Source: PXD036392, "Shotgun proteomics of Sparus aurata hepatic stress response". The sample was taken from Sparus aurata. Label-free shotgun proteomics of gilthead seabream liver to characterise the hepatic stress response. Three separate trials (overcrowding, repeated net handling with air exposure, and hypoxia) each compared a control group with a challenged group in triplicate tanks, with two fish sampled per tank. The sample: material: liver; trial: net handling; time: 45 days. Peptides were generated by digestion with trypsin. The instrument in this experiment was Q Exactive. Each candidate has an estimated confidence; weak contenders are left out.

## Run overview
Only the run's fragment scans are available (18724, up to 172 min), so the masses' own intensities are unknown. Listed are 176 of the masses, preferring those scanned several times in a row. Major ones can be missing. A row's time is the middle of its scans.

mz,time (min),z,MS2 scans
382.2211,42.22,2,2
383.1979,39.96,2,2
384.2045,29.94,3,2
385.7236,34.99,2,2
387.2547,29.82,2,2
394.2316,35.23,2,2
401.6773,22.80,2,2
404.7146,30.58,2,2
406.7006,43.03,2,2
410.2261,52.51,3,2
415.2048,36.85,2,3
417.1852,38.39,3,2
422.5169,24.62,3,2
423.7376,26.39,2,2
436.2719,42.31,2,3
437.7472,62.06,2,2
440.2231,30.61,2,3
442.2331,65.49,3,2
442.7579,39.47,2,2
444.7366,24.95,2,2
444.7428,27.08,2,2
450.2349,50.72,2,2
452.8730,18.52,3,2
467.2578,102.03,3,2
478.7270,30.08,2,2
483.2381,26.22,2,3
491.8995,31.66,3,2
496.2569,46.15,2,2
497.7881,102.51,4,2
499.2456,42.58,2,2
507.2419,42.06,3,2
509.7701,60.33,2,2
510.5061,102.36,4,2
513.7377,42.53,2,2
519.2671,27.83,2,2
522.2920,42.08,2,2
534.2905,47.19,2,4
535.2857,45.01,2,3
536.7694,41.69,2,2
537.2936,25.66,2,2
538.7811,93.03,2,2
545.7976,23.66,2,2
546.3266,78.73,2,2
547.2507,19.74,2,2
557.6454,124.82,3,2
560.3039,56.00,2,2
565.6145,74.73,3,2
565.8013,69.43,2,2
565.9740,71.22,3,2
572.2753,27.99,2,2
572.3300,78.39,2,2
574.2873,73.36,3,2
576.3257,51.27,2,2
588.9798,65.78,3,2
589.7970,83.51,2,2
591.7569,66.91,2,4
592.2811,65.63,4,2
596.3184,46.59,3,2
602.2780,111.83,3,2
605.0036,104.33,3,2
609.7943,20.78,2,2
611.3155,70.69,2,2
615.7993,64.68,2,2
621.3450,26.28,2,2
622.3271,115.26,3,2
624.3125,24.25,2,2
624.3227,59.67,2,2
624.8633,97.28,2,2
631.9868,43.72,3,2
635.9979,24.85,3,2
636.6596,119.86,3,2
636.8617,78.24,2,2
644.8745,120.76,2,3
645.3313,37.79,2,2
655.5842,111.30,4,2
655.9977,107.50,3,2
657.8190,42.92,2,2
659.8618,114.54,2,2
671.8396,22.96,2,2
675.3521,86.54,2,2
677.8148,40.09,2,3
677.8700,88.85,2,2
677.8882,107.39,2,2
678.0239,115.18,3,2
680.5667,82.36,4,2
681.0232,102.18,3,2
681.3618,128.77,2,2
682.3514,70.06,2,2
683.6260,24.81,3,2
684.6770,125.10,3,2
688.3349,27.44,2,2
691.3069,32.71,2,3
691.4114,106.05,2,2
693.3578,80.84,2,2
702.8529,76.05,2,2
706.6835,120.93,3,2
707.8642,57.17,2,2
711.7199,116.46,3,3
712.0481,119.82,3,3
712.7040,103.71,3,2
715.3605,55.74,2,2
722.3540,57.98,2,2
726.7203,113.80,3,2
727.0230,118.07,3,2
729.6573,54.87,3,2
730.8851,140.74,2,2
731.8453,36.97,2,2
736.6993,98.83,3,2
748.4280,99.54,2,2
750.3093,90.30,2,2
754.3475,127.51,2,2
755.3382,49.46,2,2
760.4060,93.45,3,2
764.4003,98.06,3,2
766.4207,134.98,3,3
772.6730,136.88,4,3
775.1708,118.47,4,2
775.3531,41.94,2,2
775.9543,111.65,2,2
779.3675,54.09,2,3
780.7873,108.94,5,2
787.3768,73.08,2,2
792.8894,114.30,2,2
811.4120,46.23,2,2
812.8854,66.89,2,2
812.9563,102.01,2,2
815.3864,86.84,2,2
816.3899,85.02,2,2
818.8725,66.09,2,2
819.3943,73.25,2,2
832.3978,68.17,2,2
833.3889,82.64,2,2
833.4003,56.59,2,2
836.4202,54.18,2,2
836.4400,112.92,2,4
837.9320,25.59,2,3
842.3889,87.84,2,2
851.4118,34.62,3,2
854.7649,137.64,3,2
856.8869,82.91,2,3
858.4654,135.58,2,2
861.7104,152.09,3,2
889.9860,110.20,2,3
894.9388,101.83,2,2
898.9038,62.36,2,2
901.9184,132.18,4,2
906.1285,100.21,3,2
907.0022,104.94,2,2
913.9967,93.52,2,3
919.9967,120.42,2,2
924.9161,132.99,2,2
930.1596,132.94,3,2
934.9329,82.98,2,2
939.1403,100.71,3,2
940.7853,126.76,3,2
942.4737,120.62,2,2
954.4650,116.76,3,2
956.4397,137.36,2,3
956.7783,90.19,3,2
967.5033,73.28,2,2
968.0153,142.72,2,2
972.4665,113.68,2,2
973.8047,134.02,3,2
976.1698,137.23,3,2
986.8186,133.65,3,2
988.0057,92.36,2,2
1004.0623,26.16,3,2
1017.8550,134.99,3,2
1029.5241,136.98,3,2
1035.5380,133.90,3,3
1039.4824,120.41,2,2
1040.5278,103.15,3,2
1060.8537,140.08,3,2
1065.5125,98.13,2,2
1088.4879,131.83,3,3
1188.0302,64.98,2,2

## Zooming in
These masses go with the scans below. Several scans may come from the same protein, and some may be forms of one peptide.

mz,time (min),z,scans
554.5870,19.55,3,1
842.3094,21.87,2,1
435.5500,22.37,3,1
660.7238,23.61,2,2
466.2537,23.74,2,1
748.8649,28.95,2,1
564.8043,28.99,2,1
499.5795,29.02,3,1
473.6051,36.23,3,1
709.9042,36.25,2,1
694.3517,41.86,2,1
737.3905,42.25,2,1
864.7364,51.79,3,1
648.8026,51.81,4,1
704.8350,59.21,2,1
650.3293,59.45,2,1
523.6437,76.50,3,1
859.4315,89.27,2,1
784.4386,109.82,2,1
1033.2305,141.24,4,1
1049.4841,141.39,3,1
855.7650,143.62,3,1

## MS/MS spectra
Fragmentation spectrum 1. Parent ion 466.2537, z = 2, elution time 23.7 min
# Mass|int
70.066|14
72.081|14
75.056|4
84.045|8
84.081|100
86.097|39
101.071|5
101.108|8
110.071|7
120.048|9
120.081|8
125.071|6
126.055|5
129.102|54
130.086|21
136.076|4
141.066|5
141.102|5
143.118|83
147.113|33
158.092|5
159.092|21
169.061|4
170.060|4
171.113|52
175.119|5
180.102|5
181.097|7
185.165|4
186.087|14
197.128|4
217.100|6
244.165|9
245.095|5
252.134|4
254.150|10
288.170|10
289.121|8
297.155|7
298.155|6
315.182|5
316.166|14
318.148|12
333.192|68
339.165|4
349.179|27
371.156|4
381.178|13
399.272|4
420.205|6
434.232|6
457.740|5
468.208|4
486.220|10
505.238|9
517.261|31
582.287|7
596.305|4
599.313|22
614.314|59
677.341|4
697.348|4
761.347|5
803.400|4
Fragment ions: 147.113: y1, 333.192: y2, 505.238: y4, 803.400: y7, 599.313: b6, 129.102: y1-H2O, 130.086: y1-NH3, 315.182: y2-H2O, 316.166: y2-NH3, 297.155: b3-NH3, 582.287: b6-NH3, 101.108: a1, 457.740: precursor-NH3^2+, 84.045: Imm-Q-NH3, 84.081: Imm-K-NH3, 86.097: Imm-L/I, 101.071: Imm-Q, 159.092: Imm-W
Peptide: KGQIGDWK [98%]
Protein: Sulfotransferase (LOC115575714, A0A671Z0V4)
Likely interfering peptide: GIM[Oxidation]PPGSEK (2+), giving 171.113: b2, 318.148: b3, 420.205: y4, 517.261: y5, 614.314: y6, 761.347: y7

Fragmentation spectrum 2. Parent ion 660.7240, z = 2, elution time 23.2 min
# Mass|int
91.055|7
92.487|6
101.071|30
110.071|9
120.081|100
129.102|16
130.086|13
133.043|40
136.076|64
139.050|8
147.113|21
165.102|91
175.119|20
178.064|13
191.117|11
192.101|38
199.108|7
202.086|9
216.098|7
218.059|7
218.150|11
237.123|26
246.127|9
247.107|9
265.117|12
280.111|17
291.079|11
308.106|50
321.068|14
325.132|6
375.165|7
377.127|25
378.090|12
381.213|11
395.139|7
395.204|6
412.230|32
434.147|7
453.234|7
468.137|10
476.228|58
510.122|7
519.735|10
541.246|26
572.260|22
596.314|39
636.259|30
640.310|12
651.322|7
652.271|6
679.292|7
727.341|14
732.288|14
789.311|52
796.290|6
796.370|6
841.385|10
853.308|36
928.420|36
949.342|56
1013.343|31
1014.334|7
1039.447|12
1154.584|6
Fragment ions: 175.119: y1, 476.228: y4, 636.259: y5, 796.290: y6, 853.308: y7, 1013.343: y8, 308.106: b2, 468.137: b3, 412.230: y4-CH4SO, 572.260: y5-CH4SO, 732.288: y6-CH4SO, 789.311: y7-CH4SO, 949.342: y8-CH4SO, 280.111: a2, 378.090: int(C[Carbamidomethyl]C[Carbamidomethyl]G), 120.081: Imm-F, 133.043: Imm-C(cam)
Peptide: FC[Carbamidomethyl]C[Carbamidomethyl]GC[Carbamidomethyl]C[Carbamidomethyl]PGM[Oxidation]R [98%]
Protein: Hepcidin (hamp, B2RFG6)
Likely interfering peptide: YTQSNSVC[Carbamidomethyl]YAK (2+), giving 147.113: y1, 218.150: y2, 265.117: b2, 381.213: y3, 541.246: y4, 640.310: y5, 727.341: y6, 841.385: y7, 928.420: y8

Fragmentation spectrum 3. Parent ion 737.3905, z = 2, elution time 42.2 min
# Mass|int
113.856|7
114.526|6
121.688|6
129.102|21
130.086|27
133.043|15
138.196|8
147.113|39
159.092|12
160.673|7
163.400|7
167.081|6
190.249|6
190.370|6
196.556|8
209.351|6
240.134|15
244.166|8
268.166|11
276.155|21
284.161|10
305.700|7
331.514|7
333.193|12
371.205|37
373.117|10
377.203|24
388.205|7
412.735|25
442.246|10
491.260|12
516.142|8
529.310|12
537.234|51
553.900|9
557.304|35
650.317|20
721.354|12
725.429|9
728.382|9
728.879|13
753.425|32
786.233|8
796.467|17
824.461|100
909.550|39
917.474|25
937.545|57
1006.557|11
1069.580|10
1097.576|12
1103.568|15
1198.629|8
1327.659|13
Fragment ions: 147.113: y1, 276.155: y2, 377.203: y3, 537.234: y4, 650.317: y5, 721.354: y6, 917.474: y8, 1103.568: y10, 371.205: b3, 557.304: b5, 753.425: b7, 824.461: b8, 412.735: b8^2+, 937.545: b9, 1097.576: b10, 1198.629: b11, 1327.659: b12, 129.102: y1-H2O, 130.086: y1-NH3, 529.310: a5, 725.429: a7, 796.467: a8, 909.550: a9, 1069.580: a10, 728.382: precursor-H2O^2+, 728.879: precursor-NH3^2+, 268.166: int(PVA), 284.161: int(SVP), 133.043: Imm-C(cam)
Peptide: RVDSVPVAIC[Carbamidomethyl]TEK [99%]
Protein: Endoplasmic reticulum resident protein 27 (erp27, A0A671YHN1)

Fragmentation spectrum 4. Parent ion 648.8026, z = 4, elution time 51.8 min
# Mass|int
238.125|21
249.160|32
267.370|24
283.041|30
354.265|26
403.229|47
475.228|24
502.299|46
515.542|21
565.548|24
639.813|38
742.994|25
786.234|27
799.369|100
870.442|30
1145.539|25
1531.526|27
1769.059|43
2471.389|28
Fragment ions: 403.229: y4, 502.299: y5, 799.369: b7
Peptide: TSRPENNVIYNC[Carbamidomethyl]NEDFHVGQAK [60%] or another sequence or form [40%]
Protein: Transketolase (TKT, A0A671VZ43), if the peptide is right

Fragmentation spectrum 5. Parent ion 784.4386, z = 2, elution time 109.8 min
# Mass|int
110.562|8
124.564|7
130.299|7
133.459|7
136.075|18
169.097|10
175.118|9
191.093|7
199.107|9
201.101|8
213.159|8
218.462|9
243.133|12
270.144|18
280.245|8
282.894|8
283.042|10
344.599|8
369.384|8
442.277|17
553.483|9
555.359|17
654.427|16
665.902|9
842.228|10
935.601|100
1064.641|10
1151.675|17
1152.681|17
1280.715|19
Fragment ions: 175.118: y1, 442.277: y4, 555.359: y5, 654.427: y6, 935.601: y9, 1064.641: y10, 1151.675: y11, 1280.715: y12, 270.144: b3-H2O, 169.097: int(PA), 213.159: int(LV), 243.133: int(IE), 1152.681: y11 isotope
Peptide: SSIESEPALVLGPLR [99%]
Protein: NODAL modulator 1 (NOMO2, A0A671U6Y2)

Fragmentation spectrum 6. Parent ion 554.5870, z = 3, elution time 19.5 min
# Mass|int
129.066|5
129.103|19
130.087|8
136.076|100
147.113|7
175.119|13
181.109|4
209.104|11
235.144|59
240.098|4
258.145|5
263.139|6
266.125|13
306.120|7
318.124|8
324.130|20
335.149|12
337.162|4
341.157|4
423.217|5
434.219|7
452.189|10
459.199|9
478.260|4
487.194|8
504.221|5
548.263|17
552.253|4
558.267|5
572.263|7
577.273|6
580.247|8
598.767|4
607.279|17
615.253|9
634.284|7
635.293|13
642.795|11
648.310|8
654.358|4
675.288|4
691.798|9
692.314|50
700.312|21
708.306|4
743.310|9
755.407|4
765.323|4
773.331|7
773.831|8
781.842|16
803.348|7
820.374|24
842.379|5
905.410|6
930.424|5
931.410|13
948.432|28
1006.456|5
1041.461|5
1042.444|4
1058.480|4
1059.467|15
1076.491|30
Fragment ions: 175.119: y1, 335.149: y2, 434.219: y3, 548.263: y4, 635.293: y5, 692.314: y6, 820.374: y7, 948.432: y8, 1076.491: y9, 607.279: y10^2+, 642.795: y11^2+, 700.312: y12^2+, 781.842: y13^2+, 263.139: b2, 842.379: b7, 318.124: y2-NH3, 675.288: y6-NH3, 803.348: y7-NH3, 930.424: y8-H2O, 931.410: y8-NH3, 1058.480: y9-H2O, 1059.467: y9-NH3, 598.767: y10-NH3^2+, 634.284: y11-NH3^2+, 691.798: y12-NH3^2+, 773.331: y13-NH3^2+, 235.144: a2, 181.109: int(AH-CO), 209.104: int(AH), 266.125: int(HQ), 324.130: int(DAH), 337.162: int(AHQ), 452.189: int(DAHQ), 487.194: int(YDAH), 136.076: Imm-Y, 773.831: y13-NH3^2+ isotope
Peptide: VYDAHQQQGSNVC[Carbamidomethyl]R [99%]
Protein: LDL receptor related protein 1 (LRP1, A0A671UYE3)

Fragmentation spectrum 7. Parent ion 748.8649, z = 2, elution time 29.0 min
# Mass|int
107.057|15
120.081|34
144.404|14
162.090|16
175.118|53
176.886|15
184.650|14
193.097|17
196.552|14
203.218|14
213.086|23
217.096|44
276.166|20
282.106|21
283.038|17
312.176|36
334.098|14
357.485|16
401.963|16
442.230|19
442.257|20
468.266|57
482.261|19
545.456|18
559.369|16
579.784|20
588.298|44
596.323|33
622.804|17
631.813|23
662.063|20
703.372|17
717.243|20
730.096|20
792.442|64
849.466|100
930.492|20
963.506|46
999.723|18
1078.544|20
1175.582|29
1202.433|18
Fragment ions: 175.118: y1, 312.176: y2, 468.266: y4, 596.323: y5, 792.442: y7, 849.466: y8, 963.506: y9, 482.261: y9^2+, 1078.544: y10, 1175.582: y11, 588.298: y11^2+, 631.813: y12^2+, 579.784: y11-NH3^2+, 622.804: y12-H2O^2+, 217.096: b2-H2O, 213.086: int(PD), 120.081: Imm-F
Peptide: FSSPDNGPVQGVHR [99%]
Protein: Asialoglycoprotein receptor-like 1 (LOC115581781, A0A671X8R6)

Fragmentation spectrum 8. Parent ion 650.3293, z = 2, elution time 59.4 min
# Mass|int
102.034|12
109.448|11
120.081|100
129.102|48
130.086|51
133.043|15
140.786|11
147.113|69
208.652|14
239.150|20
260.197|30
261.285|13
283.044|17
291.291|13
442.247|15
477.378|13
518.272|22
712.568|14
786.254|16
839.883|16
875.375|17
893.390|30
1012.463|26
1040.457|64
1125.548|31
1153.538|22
Fragment ions: 147.113: y1, 260.197: y2, 518.272: b4, 893.390: b7, 1040.457: b8, 1153.538: b9, 129.102: y1-H2O, 130.086: y1-NH3, 239.150: b2-NH3, 875.375: b7-H2O, 1012.463: a8, 1125.548: a9, 120.081: Imm-F, 133.043: Imm-C(cam)
Peptide: VRDFC[Carbamidomethyl]QSFLK [90%]
Protein: Endoplasmic reticulum resident protein 27 (erp27, A0A671YHN1)

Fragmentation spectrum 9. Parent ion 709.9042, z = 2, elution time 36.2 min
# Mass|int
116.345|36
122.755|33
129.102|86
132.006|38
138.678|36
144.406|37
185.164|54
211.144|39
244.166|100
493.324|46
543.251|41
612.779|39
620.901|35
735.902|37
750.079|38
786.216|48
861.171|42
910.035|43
Fragment ions: 244.166: y2, 129.102: y1-H2O, 211.144: b2-NH3
Peptide: KVDSILEGHPVPK [60%] or another sequence or form [40%]
Protein: Transketolase (TKT, A0A671VZ43), if the peptide is right

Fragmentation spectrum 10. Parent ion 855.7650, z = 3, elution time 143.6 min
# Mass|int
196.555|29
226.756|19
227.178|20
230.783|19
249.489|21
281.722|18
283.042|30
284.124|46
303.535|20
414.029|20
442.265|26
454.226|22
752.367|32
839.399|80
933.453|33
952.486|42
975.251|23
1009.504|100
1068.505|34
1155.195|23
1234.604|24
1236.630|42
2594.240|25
Fragment ions: 752.367: y6, 839.399: y7, 952.486: y8, 1009.504: y9, 1236.630: y12, 933.453: b9, 284.124: int(PAD), 454.226: int(PADLG)
Peptide: EMGAFGLQVPADLGGLGLSNTQYAR [90%]
Protein: Very long-chain specific acyl-CoA dehydrogenase, mitochondrial (ACADVL, A0A671WET0)

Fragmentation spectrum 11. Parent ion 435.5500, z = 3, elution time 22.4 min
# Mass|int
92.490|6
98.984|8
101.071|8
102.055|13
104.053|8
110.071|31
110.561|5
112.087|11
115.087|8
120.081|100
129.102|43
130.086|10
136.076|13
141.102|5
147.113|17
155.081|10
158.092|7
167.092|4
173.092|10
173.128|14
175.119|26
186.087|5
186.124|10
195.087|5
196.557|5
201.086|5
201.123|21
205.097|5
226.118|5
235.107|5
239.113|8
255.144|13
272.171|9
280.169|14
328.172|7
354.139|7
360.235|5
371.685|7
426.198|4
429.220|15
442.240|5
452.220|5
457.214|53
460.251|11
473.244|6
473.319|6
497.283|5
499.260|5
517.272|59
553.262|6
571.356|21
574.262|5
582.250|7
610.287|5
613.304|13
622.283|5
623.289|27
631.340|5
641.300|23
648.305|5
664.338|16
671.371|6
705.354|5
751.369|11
Fragment ions: 175.119: y1, 272.171: y2, 460.251: y4, 517.272: y5, 664.338: y6, 751.369: y7, 328.172: b3, 457.214: b4, 641.300: b6, 158.092: y1-NH3, 255.144: y2-NH3, 442.240: y4-H2O, 499.260: y5-H2O, 623.289: b6-H2O, 429.220: a4, 613.304: a6, 205.097: int(FG), 235.107: int(SF), 102.055: Imm-E, 112.087: Imm-R-NH3, 120.081: Imm-F
Peptide: RGNEPSFGSTPR [99%]
Protein: Myosin, heavy chain 11a, smooth muscle (MYH11, A0A671WNR2)

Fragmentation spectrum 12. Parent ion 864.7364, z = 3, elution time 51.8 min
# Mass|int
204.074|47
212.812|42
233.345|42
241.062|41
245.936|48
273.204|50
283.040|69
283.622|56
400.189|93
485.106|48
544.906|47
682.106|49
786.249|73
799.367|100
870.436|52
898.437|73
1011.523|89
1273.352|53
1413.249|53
Fragment ions: 799.367: b7, 400.189: b7^2+, 898.437: b8, 1011.523: b9
Peptide: TSRPENNVIYNC[Carbamidomethyl]NEDFHVGQAK [60%] or another sequence or form [40%]
Protein: Transketolase (TKT, A0A671VZ43), if the peptide is right

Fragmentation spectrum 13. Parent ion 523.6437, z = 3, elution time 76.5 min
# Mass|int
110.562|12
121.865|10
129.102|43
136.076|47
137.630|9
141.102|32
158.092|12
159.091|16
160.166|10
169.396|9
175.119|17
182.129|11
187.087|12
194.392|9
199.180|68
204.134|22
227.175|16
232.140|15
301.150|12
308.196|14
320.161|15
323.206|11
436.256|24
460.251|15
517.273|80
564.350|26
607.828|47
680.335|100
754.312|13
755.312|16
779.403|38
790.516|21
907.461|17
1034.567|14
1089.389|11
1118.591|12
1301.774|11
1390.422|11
Fragment ions: 175.119: y1, 232.140: y2, 460.251: y4, 517.273: y5, 680.335: y6, 779.403: y7, 907.461: y8, 607.828: y11^2+, 227.175: b2, 790.516: b7, 158.092: y1-NH3, 199.180: a2, 308.196: int(PPI), 320.161: int(VYG), 323.206: int(KPP), 436.256: int(PPIQ), 136.076: Imm-Y
Peptide: LIKPPIQVYGVEGR [99%]
Protein: ATP synthase peripheral stalk subunit OSCP, mitochondrial (ATP5O, A0A0F6MX75)

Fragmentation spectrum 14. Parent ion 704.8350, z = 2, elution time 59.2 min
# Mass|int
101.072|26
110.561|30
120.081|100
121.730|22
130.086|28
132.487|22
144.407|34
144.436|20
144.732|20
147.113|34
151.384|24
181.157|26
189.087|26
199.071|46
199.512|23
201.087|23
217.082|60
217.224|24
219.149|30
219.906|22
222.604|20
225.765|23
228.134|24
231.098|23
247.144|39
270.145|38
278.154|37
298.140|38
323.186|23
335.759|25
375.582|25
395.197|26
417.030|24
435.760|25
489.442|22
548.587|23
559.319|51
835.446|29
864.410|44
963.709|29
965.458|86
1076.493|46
Fragment ions: 147.113: y1, 278.154: y2, 864.410: y7, 965.458: y8, 217.082: b2, 130.086: y1-NH3, 1076.493: y9-NH3, 199.071: b2-H2O, 298.140: b3-H2O, 189.087: a2, 101.072: Imm-Q
Peptide: DTVQTTEDQIMK [90%]
Protein: Vinculin (VCL, A0A671YIS2)

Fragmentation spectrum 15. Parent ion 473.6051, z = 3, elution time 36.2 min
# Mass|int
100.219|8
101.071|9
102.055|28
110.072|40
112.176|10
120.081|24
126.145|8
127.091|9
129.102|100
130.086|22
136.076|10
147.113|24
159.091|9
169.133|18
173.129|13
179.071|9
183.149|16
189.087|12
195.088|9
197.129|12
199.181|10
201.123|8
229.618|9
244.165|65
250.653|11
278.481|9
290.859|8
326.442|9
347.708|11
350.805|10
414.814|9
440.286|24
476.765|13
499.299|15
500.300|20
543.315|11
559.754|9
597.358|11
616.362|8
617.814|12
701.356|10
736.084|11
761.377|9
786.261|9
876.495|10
Fragment ions: 147.113: y1, 244.165: y2, 440.286: y4, 876.495: y8, 543.315: b5, 129.102: y1-H2O, 130.086: y1-NH3, 102.055: Imm-E, 110.072: Imm-H
Peptide: KVDSILEGHPVPK [90%]
Protein: Transketolase (TKT, A0A671VZ43)

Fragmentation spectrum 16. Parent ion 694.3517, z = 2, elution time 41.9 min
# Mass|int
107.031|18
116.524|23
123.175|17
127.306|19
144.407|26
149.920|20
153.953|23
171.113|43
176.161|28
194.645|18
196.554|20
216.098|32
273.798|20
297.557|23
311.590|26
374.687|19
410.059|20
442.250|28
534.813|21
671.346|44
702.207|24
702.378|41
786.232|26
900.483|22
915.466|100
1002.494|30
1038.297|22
Fragment ions: 671.346: y6, 915.466: y8, 1002.494: y9, 171.113: b2
Peptide: AVSQSPFPSSPQR [90%]
Protein: Dynamin-1-like protein (DNM1L, A0A671VEB2)

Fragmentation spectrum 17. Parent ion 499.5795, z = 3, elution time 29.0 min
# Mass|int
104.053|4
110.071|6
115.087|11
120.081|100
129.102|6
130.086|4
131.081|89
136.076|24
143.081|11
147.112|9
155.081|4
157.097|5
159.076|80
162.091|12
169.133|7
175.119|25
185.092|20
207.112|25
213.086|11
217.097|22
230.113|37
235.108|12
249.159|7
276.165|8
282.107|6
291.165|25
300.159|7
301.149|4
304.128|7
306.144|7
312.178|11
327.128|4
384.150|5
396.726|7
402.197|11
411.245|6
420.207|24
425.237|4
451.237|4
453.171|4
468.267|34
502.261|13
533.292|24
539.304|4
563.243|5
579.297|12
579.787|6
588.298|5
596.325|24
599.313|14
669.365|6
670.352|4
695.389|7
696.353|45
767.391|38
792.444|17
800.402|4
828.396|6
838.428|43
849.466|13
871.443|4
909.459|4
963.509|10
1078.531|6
Same neutral mass as scan 7, in a different charge state and at about the same time. Recurring here: scan 7's y2, y4, y5, y7, y8, y9, y10 and y11^2+.
Fragment ions: 175.119: y1, 312.178: y2, 411.245: y3, 468.267: y4, 596.325: y5, 695.389: y6, 792.444: y7, 396.726: y7^2+, 849.466: y8, 425.237: y8^2+, 963.509: y9, 1078.531: y10, 588.298: y11^2+, 235.108: b2, 451.237: y4-NH3, 579.297: y5-NH3, 579.787: y11-NH3^2+, 217.097: b2-H2O, 304.128: b3-H2O, 207.112: a2, 327.128: int(PDN), 384.150: int(PDNG), 110.071: Imm-H, 120.081: Imm-F
Peptide: FSSPDNGPVQGVHR [99%]
Protein: Asialoglycoprotein receptor-like 1 (LOC115581781, A0A671X8R6)
Likely interfering peptide: ATDRPGVMAPPETR (3+), giving 276.165: y2, 502.261: y4, 599.313: y5, 670.352: y6, 828.396: b8

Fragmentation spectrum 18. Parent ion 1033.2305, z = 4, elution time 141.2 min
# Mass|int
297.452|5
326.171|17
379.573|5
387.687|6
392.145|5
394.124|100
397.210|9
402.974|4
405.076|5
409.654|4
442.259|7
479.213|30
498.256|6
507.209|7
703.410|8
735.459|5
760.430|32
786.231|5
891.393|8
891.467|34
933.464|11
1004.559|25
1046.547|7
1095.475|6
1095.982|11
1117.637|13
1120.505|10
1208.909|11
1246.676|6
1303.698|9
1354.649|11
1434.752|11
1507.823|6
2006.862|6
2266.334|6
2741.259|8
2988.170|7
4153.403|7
Fragment ions: 703.410: y6, 760.430: y7, 891.467: y8, 1004.559: y9, 1117.637: y10, 1246.676: y11, 1303.698: y12, 1434.752: y13, 1354.649: y24^2+, 394.124: b3, 507.209: b4, 479.213: a4, 326.171: int(DIP), 397.210: int(PVEA), 498.256: int(PVEAT)
Peptide: YDDIPVEATGSNC[Carbamidomethyl]PPHIESFHDVDMGEIIMGNITLSR [90%]
Protein: RNA helicase (LOC115587515, A0A671TVN7)

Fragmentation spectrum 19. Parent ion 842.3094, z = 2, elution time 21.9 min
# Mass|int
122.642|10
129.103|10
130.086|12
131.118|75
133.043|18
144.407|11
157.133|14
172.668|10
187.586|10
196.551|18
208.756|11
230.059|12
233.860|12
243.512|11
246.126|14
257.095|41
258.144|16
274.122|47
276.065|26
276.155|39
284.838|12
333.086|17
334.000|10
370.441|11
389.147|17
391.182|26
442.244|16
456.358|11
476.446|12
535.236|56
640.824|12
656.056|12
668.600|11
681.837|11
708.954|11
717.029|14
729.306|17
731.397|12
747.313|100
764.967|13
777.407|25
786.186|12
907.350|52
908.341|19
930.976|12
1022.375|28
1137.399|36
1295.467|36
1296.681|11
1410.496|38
Fragment ions: 276.155: y2, 391.182: y3, 535.236: y5, 747.313: y7, 907.350: y8, 1022.375: y9, 1137.399: y10, 1295.467: y12, 1410.496: y13, 274.122: b2, 389.147: b3, 129.103: y1-H2O, 130.086: y1-NH3, 258.144: y2-H2O, 729.306: y7-H2O, 246.126: a2, 276.065: int(C[Carbamidomethyl]D), 333.086: int(C[Carbamidomethyl]DG), 133.043: Imm-C(cam)
Peptide: LC[Carbamidomethyl]DGTDDC[Carbamidomethyl]PDGSDEK [99%]
Protein: LDL receptor related protein 1 (LRP1, A0A671UYE3)

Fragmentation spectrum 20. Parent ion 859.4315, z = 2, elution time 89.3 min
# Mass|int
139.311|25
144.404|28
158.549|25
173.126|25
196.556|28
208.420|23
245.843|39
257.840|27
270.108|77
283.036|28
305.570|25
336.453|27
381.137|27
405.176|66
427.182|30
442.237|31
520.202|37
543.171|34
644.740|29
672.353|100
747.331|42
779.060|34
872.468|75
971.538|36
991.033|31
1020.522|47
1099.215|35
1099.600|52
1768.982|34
Fragment ions: 672.353: y6, 872.468: y8, 971.538: y9, 1099.600: y10, 270.108: b3, 520.202: b5, 747.331: b7, 427.182: int(PEAE)
Peptide: PGDYSVQVSLPEAEVK [90%]
Protein: NODAL modulator 1 (NOMO2, A0A671U6Y2)

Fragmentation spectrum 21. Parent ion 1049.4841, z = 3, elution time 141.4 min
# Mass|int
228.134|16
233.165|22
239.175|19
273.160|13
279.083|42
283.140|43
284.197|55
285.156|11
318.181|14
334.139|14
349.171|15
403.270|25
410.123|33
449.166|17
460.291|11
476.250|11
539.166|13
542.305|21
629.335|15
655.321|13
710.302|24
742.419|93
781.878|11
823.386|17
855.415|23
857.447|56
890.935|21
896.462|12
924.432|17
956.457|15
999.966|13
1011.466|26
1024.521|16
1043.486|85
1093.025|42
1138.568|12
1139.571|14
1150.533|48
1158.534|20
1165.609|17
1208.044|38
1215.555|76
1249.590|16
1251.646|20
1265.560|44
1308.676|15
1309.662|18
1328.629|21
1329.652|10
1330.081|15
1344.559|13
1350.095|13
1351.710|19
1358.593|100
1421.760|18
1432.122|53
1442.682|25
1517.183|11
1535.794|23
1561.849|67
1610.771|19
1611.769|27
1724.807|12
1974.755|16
Fragment ions: 542.305: y5, 629.335: y6, 742.419: y7, 857.447: y8, 781.878: y14^2+, 855.415: y15^2+, 890.935: y16^2+, 956.457: y17^2+, 999.966: y18^2+, 1043.486: y19^2+, 1093.025: y20^2+, 1150.533: y21^2+, 1208.044: y22^2+, 1265.560: y23^2+, 1330.081: y24^2+, 1358.593: y25^2+, 1432.122: y26^2+, 1517.183: y28^2+, 284.197: b3, 318.181: int(GIF), 334.139: int(FGE), 449.166: int(FGED)
Peptide: IGIFGEDDDVSSMAFTGREFDDLSPAAQR [99%]
Protein: Calcium-transporting ATPase (ATP2A2, A0A671UQP5)
Likely interfering peptide: FQEHLQLQNLGINPANIGFSTLTMESDK (3+), giving 349.171: y3, 655.321: b5, 710.302: y6, 823.386: y7, 896.462: b7, 924.432: y8, 1011.466: y9, 1024.521: b8, 1138.568: b9, 1158.534: y10, 1215.555: y11, 1251.646: b10, 1308.676: b11, 1421.760: b12, 1442.682: y13, 1535.794: b13, 1610.771: y15, 1724.807: y16

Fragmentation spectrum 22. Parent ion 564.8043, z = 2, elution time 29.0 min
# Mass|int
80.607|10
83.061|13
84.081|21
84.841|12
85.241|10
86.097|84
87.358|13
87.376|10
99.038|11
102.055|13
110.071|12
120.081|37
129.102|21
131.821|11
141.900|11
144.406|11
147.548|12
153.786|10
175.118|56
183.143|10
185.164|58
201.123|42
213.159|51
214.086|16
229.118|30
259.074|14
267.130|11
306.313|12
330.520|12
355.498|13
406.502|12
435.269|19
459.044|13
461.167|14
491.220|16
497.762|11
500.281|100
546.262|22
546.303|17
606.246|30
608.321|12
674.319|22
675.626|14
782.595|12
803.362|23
Fragment ions: 175.118: y1, 546.262: y4, 674.319: y5, 803.362: y6, 213.159: b2, 185.164: a2, 86.097: Imm-L/I, 102.055: Imm-E
Peptide: VLLEQQQDR [99%]
Protein: DNA-damage inducible protein 2 (DDI2, A0A671WG76)

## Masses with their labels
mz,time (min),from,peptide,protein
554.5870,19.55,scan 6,VYDAHQQQGSNVC[Carbamidomethyl]R,LRP1
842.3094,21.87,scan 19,LC[Carbamidomethyl]DGTDDC[Carbamidomethyl]PDGSDEK,LRP1
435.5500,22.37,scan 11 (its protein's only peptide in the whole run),RGNEPSFGSTPR,MYH11 (rests on one peptide)
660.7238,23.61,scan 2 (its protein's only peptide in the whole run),FC[Carbamidomethyl]C[Carbamidomethyl]GC[Carbamidomethyl]C[Carbamidomethyl]PGM[Oxidation]R,hamp (rests on one peptide)
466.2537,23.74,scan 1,KGQIGDWK,Sulfotransferase (A0A671Z0V4)
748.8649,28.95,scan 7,FSSPDNGPVQGVHR,Asialoglycoprotein receptor-like 1 (A0A671X8R6)
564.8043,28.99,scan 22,VLLEQQQDR,DDI2
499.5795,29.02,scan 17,FSSPDNGPVQGVHR,Asialoglycoprotein receptor-like 1 (A0A671X8R6)
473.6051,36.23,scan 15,KVDSILEGHPVPK,TKT
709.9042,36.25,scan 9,KVDSILEGHPVPK (uncertain),"TKT, if the peptide is right"
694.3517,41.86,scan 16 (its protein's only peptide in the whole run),AVSQSPFPSSPQR,DNM1L (rests on one peptide)
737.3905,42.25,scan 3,RVDSVPVAIC[Carbamidomethyl]TEK,erp27
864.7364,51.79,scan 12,TSRPENNVIYNC[Carbamidomethyl]NEDFHVGQAK (uncertain),"TKT, if the peptide is right"
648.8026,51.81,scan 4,TSRPENNVIYNC[Carbamidomethyl]NEDFHVGQAK (uncertain),"TKT, if the peptide is right"
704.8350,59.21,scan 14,DTVQTTEDQIMK,VCL
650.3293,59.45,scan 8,VRDFC[Carbamidomethyl]QSFLK,erp27
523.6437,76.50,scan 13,LIKPPIQVYGVEGR,ATP5O
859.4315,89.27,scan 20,PGDYSVQVSLPEAEVK,NOMO2
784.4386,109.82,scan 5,SSIESEPALVLGPLR,NOMO2
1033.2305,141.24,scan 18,YDDIPVEATGSNC[Carbamidomethyl]PPHIESFHDVDMGEIIMGNITLSR,RNA helicase (A0A671TVN7)
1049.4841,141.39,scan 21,IGIFGEDDDVSSMAFTGREFDDLSPAAQR,ATP2A2
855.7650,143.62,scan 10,EMGAFGLQVPADLGGLGLSNTQYAR,ACADVL

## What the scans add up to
- Scans 3 and 8: 2 peptides of Endoplasmic reticulum resident protein 27 (erp27, A0A671YHN1). These scans cover residues 64-76 and 228-237 of its 254 residues.
- Scans 5 and 20: 2 peptides of NODAL modulator 1 (NOMO2, A0A671U6Y2). These scans cover residues 457-472 and 684-698 of its 1248 residues.
- Scans 6 and 19: 2 peptides of LDL receptor related protein 1 (LRP1, A0A671UYE3). These scans cover residues 826-839 and 1196-1210 of its 4526 residues.